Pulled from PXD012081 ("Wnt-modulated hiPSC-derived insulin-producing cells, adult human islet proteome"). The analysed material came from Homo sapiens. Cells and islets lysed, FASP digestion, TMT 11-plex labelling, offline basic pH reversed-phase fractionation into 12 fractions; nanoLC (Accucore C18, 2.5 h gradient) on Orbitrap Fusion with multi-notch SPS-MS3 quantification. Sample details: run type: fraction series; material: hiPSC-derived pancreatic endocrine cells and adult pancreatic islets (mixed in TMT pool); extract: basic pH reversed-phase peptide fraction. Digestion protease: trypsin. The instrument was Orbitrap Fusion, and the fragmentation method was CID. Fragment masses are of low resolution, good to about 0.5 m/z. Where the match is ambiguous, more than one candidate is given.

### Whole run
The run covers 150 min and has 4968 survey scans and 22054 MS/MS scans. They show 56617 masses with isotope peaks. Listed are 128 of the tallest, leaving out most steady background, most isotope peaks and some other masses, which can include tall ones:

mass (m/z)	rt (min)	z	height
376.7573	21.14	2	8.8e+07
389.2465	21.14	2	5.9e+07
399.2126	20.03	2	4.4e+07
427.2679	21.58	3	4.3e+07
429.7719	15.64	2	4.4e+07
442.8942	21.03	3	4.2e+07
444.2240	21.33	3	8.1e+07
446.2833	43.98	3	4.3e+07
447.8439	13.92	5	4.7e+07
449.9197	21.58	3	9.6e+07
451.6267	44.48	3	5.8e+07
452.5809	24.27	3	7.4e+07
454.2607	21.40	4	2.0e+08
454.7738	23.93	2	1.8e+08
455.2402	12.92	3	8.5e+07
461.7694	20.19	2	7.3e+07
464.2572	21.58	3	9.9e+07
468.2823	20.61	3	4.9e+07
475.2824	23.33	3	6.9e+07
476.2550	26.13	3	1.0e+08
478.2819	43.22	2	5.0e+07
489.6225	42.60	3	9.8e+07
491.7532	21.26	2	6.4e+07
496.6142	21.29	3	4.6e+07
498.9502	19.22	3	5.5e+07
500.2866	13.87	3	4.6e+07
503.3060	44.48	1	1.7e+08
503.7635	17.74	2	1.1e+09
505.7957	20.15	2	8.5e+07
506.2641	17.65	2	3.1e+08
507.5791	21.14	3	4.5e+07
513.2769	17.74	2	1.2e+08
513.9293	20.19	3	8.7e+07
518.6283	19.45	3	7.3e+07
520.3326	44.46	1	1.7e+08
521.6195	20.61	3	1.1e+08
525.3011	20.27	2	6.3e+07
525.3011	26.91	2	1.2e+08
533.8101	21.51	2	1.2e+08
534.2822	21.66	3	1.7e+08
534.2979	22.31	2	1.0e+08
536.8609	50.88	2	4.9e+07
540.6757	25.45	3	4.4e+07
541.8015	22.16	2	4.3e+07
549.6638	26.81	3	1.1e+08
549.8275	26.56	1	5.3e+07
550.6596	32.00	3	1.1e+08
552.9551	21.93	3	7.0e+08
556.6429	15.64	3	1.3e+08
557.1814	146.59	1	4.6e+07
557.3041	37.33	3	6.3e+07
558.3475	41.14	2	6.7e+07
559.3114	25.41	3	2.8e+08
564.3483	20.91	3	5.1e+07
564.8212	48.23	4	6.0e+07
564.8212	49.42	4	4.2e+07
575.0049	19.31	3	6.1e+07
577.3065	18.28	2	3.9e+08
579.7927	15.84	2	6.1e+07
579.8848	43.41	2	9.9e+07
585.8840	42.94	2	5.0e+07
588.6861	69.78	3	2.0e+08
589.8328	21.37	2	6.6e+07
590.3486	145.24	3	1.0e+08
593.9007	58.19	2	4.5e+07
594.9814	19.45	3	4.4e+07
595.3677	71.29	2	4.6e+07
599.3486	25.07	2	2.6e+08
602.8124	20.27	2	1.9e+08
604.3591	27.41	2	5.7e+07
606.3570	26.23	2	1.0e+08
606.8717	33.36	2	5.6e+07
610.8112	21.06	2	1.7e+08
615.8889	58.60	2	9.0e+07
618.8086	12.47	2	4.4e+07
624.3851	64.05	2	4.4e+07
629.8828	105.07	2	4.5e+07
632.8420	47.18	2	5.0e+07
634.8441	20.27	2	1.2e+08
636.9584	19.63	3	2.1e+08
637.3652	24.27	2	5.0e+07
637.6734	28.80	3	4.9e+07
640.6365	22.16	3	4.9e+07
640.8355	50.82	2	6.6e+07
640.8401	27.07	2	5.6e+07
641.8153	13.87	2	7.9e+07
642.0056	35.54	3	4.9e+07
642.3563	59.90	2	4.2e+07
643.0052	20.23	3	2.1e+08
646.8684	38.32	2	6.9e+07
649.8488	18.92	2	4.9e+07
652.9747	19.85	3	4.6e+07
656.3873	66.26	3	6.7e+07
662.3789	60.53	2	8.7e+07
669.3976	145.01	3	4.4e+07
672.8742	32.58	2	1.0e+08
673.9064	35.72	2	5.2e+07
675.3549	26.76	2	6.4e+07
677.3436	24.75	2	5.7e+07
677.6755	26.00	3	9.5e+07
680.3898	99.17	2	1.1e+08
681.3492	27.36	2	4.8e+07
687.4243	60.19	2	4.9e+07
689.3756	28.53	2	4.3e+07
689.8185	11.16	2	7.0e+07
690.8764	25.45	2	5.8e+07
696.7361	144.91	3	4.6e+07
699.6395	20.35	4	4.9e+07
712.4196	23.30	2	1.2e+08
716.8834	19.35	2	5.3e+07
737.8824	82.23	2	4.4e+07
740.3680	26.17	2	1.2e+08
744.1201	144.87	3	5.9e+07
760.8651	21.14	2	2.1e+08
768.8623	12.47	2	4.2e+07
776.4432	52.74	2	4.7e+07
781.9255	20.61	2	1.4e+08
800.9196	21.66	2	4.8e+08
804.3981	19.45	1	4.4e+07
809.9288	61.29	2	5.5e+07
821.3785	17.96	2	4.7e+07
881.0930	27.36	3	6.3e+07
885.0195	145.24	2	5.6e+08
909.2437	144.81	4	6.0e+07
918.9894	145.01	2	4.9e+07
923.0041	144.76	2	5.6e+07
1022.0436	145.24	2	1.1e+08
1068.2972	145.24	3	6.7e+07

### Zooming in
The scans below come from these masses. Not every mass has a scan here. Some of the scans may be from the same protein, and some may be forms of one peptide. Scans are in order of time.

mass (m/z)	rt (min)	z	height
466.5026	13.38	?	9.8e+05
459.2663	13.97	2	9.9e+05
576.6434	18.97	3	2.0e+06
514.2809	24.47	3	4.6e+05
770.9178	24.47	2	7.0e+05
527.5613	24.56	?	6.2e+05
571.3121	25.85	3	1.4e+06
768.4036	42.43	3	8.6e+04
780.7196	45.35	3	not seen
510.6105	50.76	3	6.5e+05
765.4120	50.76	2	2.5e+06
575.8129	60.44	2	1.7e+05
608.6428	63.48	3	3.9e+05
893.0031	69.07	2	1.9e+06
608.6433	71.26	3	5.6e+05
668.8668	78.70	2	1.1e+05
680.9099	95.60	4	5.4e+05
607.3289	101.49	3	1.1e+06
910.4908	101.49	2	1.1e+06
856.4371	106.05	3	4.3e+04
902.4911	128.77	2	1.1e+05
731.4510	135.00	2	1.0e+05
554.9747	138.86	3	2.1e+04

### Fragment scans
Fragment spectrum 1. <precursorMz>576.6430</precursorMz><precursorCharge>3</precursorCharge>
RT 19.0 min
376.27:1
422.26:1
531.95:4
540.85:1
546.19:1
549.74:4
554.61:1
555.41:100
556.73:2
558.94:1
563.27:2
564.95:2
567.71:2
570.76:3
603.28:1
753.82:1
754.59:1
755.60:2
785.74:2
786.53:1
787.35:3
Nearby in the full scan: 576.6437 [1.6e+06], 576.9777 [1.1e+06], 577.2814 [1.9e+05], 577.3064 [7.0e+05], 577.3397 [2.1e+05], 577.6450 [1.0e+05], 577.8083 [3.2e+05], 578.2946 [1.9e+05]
Fragment assignments: p-H2O+++ (570.76)
Top candidate: (+229.16)-GYM(+15.99)NREENLK(+229.16)
P(correct): 60%

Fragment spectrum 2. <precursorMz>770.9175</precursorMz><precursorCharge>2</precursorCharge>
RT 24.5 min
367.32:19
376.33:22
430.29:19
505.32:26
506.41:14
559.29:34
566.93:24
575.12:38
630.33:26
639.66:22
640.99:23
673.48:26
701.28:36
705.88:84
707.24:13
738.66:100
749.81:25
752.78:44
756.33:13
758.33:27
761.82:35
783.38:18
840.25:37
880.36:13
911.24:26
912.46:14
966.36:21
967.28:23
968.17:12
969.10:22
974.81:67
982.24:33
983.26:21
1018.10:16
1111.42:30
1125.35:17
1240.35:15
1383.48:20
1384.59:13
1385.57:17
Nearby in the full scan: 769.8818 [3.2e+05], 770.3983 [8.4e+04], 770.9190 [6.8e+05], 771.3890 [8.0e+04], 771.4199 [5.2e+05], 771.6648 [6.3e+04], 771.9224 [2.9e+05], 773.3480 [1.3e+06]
Fragment assignments: y8 (783.38); y9 +G (840.25); y10 +A (911.24); y11 +A (982.24); y12 +E (1111.42); y13 +E (1240.35); b2 +(+229.16)-AE (430.29); b3 +E (559.29); b4 +A (630.33); b5 +A (701.28); b6 +G (758.33); b11 (1125.35); p-H2O++ (761.82)
Top candidate: (+229.16)-AEEAAGPGAAALQR
P(correct): 99%

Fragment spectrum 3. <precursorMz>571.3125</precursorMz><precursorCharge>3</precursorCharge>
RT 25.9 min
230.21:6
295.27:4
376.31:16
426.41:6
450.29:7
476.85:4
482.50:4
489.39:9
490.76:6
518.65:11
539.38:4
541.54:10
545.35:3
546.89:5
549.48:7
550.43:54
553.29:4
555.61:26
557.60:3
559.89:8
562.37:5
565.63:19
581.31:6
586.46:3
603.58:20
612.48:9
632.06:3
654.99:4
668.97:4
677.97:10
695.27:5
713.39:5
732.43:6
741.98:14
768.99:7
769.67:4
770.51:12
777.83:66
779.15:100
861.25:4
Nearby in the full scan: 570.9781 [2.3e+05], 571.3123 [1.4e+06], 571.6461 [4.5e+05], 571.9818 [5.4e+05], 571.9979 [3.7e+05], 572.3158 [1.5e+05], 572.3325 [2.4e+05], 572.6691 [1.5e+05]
Fragment assignments: y1 +K(+229.16) (376.31); y2 +L (489.39); y4 +EN (732.43); y8++ (632.06); y9++ +Y (713.39); b2 +(+229.16)-GY (450.29); b3 +M (581.31); b4 +N (695.27); b5++ +R (426.41); b6++ +E (490.76); b7++ +E (555.61); b8++ +N (612.48); b9++ +L (668.97); y3-NH3 (586.46); a3 (553.29); b8-H2O++ or y3 (603.58); p-H2O+++ (565.63)
Top candidate: (+229.16)-GYMNREENLK(+229.16)
P(correct): 99%

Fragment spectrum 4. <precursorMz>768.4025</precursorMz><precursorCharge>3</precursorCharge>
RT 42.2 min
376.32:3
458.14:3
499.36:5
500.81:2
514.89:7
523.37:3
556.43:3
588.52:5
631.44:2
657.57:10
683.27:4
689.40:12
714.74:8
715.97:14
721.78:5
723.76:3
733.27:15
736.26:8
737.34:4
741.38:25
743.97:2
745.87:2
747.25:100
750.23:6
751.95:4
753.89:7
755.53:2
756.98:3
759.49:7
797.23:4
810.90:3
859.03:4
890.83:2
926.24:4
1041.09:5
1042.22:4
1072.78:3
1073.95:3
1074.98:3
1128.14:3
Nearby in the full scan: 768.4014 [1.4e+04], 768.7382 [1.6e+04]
Fragment assignments: y1 +K(+229.16) (376.32); y2 +F (523.37); y3 +C(+57.02) (683.27); y4 +N (797.23); y5 +E (926.24); y12++ (859.03); b8++ (689.40); b9++ +E (753.89); b10++ +N (810.90); b11++ +C(+57.02) (890.83)
Top candidate: (+229.16)-K(+229.16)AEQLM(+15.99)SDENC(+57.02)FK(+229.16)
P(correct): 99%

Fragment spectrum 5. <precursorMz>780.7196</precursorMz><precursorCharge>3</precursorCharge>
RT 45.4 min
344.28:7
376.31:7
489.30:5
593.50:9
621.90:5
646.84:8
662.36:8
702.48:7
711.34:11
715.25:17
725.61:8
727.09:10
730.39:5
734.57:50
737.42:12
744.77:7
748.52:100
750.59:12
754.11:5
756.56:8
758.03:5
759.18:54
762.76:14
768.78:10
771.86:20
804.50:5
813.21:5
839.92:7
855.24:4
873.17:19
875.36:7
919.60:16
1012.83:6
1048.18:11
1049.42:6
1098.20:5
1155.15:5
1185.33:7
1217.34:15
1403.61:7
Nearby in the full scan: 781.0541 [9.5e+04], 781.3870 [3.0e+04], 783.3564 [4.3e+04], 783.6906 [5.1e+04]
Fragment assignments: y6 (662.36); y8 +QE (919.60); y9 +E (1048.18); y10 +H (1185.33); y10++ (593.50); y11++ +G (621.90); y14++ +PGA (734.57); y16++ +AS (813.21); y20++ (1012.83); b5 (715.25); b7 +AS (873.17); b12++ (646.84); b13++ +E (711.34); b15++ +QE (839.92); b16++ +A (875.36); y15-H2O++ (768.78); y16-H2O++ (804.50); b7-H2O (855.24); b13-H2O (1403.61); b13-H2O++ (702.48); y14-H2O++ or y14-NH3++ (725.61)
Top candidate: (+229.16)-SPGEDASPGAGHEQEAFLGVR
P(correct): 90%

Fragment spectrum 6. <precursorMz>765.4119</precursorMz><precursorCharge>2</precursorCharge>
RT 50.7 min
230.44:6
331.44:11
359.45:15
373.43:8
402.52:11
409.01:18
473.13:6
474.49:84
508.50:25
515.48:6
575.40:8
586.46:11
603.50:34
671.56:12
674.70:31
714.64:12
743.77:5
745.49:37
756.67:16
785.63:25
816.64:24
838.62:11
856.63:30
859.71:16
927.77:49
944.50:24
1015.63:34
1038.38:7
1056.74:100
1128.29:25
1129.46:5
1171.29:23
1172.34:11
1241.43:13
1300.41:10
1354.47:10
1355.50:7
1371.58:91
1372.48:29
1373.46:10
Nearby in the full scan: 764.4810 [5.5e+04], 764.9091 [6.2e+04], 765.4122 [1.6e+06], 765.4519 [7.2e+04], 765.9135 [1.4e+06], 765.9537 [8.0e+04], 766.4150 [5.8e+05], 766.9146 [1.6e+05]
Fragment assignments: y4 (402.52); y5 +L (515.48); y6 +A (586.46); y7 +Q (714.64); y8 +A (785.63); y9 +A (856.63); y10 +A (927.77); y11 +E (1056.74); b1 +(+229.16)-E (359.45); b2 +D (474.49); b3 +E (603.50); b4 +A (674.70); b5 +A (745.49); b6 +A (816.64); b7 +Q (944.50); b8 +A (1015.63); y9-H2O (838.62); a1 (331.44); a3 (575.40); p-H2O++ (756.67)
Top candidate: (+229.16)-EDEAAAQALIGGR
P(correct): 99%

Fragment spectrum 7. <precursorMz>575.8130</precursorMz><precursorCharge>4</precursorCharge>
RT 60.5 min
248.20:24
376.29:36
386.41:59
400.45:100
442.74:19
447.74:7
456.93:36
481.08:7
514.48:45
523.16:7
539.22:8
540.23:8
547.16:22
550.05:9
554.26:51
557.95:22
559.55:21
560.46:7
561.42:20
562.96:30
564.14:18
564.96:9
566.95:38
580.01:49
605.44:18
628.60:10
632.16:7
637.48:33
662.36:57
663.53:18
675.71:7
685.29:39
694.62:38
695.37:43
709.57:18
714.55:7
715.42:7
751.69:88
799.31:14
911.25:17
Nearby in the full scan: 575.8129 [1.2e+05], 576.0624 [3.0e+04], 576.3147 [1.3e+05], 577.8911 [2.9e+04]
Fragment assignments: none made
Top candidate: unidentified

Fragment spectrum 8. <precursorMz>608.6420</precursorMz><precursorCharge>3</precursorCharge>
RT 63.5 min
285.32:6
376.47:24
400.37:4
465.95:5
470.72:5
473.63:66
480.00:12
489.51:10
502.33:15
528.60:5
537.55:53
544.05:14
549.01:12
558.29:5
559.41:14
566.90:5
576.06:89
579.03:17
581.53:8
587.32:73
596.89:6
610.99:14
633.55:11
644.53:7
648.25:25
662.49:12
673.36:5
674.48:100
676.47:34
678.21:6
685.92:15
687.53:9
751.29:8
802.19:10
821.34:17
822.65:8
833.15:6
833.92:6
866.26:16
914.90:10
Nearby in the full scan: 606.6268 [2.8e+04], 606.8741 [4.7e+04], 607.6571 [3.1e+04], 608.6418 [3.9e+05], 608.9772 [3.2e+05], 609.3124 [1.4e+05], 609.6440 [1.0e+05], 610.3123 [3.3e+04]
Fragment assignments: y2 +PK(+229.16) (473.63); y4 +M(+15.99)M (751.29); y5 +D (866.26); y6++ +H (502.33); y7++ +F (576.06); y8++ +D (633.55); b3 +(+229.16)-ITD (559.41); b4 +D (674.48); b5 +F (821.34); b6++ +H (480.00); b7++ +D (537.55); b8++ +M(+15.99) (610.99); b9++ +M (676.47); y3-NH3 (587.32); y7-H2O++ (566.90); b6-H2O++ (470.72); y1 or y4++ (376.47)
Top candidate: (+229.16)-ITDDFHDM(+15.99)MPK(+229.16)
P(correct): 85%
Lower-ranked matches: (+229.16)-ITDDFHDMM(+15.99)PK(+229.16) (15%)
The fragments leave the site open.

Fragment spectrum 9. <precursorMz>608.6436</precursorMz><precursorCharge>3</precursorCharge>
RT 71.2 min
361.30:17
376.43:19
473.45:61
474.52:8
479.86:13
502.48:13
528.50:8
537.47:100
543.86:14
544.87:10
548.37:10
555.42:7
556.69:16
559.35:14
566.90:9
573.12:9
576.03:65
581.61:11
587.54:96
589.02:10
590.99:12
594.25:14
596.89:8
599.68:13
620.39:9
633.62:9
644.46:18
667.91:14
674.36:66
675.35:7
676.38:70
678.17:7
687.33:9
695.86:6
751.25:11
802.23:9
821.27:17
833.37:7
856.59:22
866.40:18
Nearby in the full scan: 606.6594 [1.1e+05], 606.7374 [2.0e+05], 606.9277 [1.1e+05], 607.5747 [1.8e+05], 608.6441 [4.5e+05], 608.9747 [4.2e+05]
Same precursor as scan 8, but 8 min later. A modification may sit on another residue here, which would move the fragments between the two sites. Recurring here: scan 8's b7++, b9++, y2, y4, y5, y6++, y7++ and y8++.
Fragment assignments: y2 +PK(+229.16) (473.45); y3 +M(+15.99) (620.39); y4 +M (751.25); y5 +D (866.40); y6++ +H (502.48); y7++ +F (576.03); y8++ +D (633.62); b3 +(+229.16)-ITD (559.35); b4 +D (674.36); b5 +F (821.27); b6++ +H (479.86); b7++ +D (537.47); b9++ +MM(+15.99) (676.38); b7-H2O++ (528.50); y1 or y4++ (376.43); y2 13C (474.52); b4 13C (675.35)
Top candidate: (+229.16)-ITDDFHDMM(+15.99)PK(+229.16)
P(correct): 90%
Lower-ranked matches: (+229.16)-ITDDFHDM(+15.99)MPK(+229.16) (10%)
The fragments leave the site open.

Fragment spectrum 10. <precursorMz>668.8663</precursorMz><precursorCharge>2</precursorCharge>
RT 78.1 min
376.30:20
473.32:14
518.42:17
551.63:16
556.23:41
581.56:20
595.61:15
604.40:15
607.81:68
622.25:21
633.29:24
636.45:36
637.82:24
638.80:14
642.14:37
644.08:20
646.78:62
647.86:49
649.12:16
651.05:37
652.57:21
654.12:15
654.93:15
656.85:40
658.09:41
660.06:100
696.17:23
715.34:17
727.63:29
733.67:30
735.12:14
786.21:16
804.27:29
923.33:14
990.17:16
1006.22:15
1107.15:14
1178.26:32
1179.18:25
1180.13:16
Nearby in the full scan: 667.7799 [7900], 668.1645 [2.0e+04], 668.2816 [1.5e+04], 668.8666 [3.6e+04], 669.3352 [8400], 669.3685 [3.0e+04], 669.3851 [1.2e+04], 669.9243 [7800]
Fragment assignments: y5 (646.78); y6 +S (733.67); b3 +(+229.16)-TC(+57.02)L (604.40); b2-H2O (473.32); p-H2O++ (660.06)
Top candidate: (+229.16)-TC(+57.02)LSLWTAR
P(correct): 99%

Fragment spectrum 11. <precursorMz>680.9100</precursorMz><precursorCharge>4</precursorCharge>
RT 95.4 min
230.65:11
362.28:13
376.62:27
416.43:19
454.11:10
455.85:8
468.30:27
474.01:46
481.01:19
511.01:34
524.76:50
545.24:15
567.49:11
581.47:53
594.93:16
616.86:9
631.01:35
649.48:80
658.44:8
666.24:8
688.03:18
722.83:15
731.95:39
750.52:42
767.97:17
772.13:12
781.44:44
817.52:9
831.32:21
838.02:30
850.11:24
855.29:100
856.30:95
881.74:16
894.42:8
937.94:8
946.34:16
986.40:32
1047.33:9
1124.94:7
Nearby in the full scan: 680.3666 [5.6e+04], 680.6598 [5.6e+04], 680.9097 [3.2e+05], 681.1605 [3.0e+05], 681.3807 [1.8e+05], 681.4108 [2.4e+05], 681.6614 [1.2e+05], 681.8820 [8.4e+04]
Fragment assignments: y9++ (781.44); y11++ +II (894.42); y12++ +S (937.94); y13++ +P (986.40); b2 +(+229.16)-K(+229.16)Y (750.52); b5++ +PSI (524.76); b11++ (881.74); b12++ +E (946.34); b13++ +K(+229.16) (1124.94); y9-H2O++ (772.13)
Top candidate: (+229.16)-K(+229.16)YPSIIVNC(+57.02)VEEK(+229.16)PK(+229.16)
P(correct): 99%

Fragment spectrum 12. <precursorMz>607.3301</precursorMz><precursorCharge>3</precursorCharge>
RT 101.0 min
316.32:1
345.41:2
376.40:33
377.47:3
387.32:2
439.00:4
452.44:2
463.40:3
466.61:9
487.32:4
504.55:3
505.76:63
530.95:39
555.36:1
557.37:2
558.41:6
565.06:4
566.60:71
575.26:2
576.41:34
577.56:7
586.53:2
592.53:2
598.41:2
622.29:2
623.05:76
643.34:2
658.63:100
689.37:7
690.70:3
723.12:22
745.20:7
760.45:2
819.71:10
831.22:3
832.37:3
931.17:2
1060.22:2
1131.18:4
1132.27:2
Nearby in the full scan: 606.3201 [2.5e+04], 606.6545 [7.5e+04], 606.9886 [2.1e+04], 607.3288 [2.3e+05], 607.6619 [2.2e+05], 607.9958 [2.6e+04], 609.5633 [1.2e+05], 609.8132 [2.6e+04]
Fragment assignments: y1 +K(+229.16) (376.40); y3 +AE (576.41); y4 +L (689.37); y5 +A (760.45); y9++ (622.29); b5 (745.20); b6++ +W (466.61); b7++ +E (530.95); b8++ +A (566.60); b9++ +L (623.05); b10++ +A (658.63); b11++ +E (723.12); y2-H2O (487.32); y3-H2O (558.41); y1 13C (377.47); y3 13C (577.56)
Top candidate: (+229.16)-EM(+15.99)APAWEALAEK(+229.16)
P(correct): 99%

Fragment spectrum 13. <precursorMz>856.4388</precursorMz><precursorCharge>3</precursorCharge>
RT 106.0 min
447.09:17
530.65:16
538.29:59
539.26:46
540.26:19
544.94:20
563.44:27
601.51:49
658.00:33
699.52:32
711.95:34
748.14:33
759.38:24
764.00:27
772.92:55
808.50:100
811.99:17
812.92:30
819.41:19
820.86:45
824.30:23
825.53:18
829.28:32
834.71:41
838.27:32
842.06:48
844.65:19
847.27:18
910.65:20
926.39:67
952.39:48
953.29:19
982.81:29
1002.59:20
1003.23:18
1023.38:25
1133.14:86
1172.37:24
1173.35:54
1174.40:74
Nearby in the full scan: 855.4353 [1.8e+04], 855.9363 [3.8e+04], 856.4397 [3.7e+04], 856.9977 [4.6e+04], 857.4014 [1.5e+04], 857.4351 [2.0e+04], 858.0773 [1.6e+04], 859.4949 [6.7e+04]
Fragment assignments: none made
Top candidate: none found

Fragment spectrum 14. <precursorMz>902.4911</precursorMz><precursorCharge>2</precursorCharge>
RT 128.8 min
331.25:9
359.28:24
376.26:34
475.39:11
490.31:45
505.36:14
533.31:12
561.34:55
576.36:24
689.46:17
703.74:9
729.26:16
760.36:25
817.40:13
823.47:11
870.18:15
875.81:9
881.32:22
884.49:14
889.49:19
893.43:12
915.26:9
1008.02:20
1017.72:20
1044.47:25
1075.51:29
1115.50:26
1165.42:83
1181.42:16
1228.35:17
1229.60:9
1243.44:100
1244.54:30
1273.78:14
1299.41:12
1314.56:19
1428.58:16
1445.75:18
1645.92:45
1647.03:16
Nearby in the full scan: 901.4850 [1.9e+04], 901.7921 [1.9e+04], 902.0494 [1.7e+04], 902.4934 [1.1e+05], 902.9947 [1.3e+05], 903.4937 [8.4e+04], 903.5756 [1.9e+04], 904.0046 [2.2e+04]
Relative to scan 12, the neutral mass is about 16.00 Da lighter. Shared peaks include that scan's y1, y3, y4 and y5. Moved by the same mass: scan 12's b5 to 729.26.
Fragment assignments: y1 +K(+229.16) (376.26); y2 +E (505.36); y3 +A (576.36); y4 +L (689.46); y5 +A (760.36); y6 +E (889.49); y7 +W (1075.51); y9 +PA (1243.44); y10 +A (1314.56); y11 +M (1445.75); b1 +(+229.16)-E (359.28); b2 +M (490.31); b3 +A (561.34); b5 +PA (729.26); b6 +W (915.26); b7 +E (1044.47); b8 +A (1115.50); b9 +L (1228.35); b10 +A (1299.41); b11 +E (1428.58); a1 (331.25); a3 (533.31); p-H2O++ (893.43); y9 13C (1244.54)
Top candidate: (+229.16)-EMAPAWEALAEK(+229.16)
P(correct): 99%

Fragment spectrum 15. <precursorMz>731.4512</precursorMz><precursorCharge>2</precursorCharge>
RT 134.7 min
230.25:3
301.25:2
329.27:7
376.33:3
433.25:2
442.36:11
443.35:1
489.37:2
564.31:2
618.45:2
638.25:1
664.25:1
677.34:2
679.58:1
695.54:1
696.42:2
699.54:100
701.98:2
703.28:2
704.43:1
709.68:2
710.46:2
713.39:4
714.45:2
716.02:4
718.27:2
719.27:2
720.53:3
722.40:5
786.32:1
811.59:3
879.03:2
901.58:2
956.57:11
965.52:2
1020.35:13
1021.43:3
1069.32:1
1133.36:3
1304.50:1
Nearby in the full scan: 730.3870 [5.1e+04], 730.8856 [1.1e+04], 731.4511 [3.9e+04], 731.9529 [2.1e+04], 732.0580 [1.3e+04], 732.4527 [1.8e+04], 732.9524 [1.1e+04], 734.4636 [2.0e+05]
Fragment assignments: y1 +K(+229.16) (376.33); y2 +G (433.25); y3 +M (564.31); y7 (1020.35); b1 +(+229.16)-V (329.27); b2 +I (442.36); a1 (301.25); p-H2O++ (722.40); b2 13C (443.35); y7 13C (1021.43)
Top candidate: (+229.16)-VIPVM(+15.99)LMGK(+229.16)
P(correct): 99%

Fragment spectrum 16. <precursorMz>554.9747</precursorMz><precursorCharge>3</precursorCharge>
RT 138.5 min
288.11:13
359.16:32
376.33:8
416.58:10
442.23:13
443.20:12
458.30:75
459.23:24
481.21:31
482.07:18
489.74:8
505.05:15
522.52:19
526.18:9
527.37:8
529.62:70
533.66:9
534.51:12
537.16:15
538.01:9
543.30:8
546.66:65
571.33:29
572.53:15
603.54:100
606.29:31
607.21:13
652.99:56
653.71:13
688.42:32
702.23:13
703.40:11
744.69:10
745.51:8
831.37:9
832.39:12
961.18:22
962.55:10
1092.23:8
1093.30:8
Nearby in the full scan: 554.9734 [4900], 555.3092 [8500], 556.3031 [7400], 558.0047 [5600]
Fragment assignments: y2 +LR (288.11); y3 +A (359.16); y4 +V (458.30); y5 +I (571.33); y6 +M (702.23); y7 +E (831.37); y9++ +PE (529.62); b3 +(+229.16)-NVY (606.29); b5 +PE (832.39); b7++ +EM (546.66); b8++ +I (603.54); b9++ +V (652.99); b10++ +A (688.42); b11++ +L (744.69); y7++ or b5++ (416.58); b6++ or y8++ (481.21); y4 13C (459.23); b3 13C (607.21)
Top candidate: (+229.16)-NVYPEEMIVALR
P(correct): 99%

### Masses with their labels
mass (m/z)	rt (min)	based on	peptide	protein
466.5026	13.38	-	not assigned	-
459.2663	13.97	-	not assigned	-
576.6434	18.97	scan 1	(+229.16)-GYM(+15.99)NREENLK(+229.16) (uncertain)	MICAL1, if the peptide is right
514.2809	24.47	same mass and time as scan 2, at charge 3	(+229.16)-AEEAAGPGAAALQR	BTBD2
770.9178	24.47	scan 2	(+229.16)-AEEAAGPGAAALQR	BTBD2
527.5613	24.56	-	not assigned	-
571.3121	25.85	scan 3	(+229.16)-GYMNREENLK(+229.16)	MICAL1
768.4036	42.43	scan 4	(+229.16)-K(+229.16)AEQLM(+15.99)SDENC(+57.02)FK(+229.16)	SIN3A
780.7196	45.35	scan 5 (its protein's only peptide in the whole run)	(+229.16)-SPGEDASPGAGHEQEAFLGVR	CRYBG1 (rests on one peptide)
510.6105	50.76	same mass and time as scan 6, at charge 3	(+229.16)-EDEAAAQALIGGR	PDIA2
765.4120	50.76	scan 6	(+229.16)-EDEAAAQALIGGR	PDIA2
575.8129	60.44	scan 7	not assigned	-
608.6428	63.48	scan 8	(+229.16)-ITDDFHDM(+15.99)MPK(+229.16) (site uncertain)	HSP90B1
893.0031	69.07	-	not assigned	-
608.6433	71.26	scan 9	(+229.16)-ITDDFHDMM(+15.99)PK(+229.16) (site uncertain)	HSP90B1
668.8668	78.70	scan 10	(+229.16)-TC(+57.02)LSLWTAR	FPGT
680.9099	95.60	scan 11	(+229.16)-K(+229.16)YPSIIVNC(+57.02)VEEK(+229.16)PK(+229.16)	XRN2
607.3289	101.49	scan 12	(+229.16)-EM(+15.99)APAWEALAEK(+229.16)	PDIA2
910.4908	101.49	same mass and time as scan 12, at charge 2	(+229.16)-EM(+15.99)APAWEALAEK(+229.16)	PDIA2
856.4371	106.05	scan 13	not assigned	-
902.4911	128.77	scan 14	(+229.16)-EMAPAWEALAEK(+229.16)	PDIA2
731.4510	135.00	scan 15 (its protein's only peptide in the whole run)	(+229.16)-VIPVM(+15.99)LMGK(+229.16)	SLC35B2 (rests on one peptide)
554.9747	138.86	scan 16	(+229.16)-NVYPEEMIVALR	RPRD2

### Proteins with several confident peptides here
- Scans 6, 12 and 14: 2 peptides of Protein disulfide-isomerase A2 (PDIA2, Q13087). These scans cover residues 159-171 and 423-434 of its 525 residues.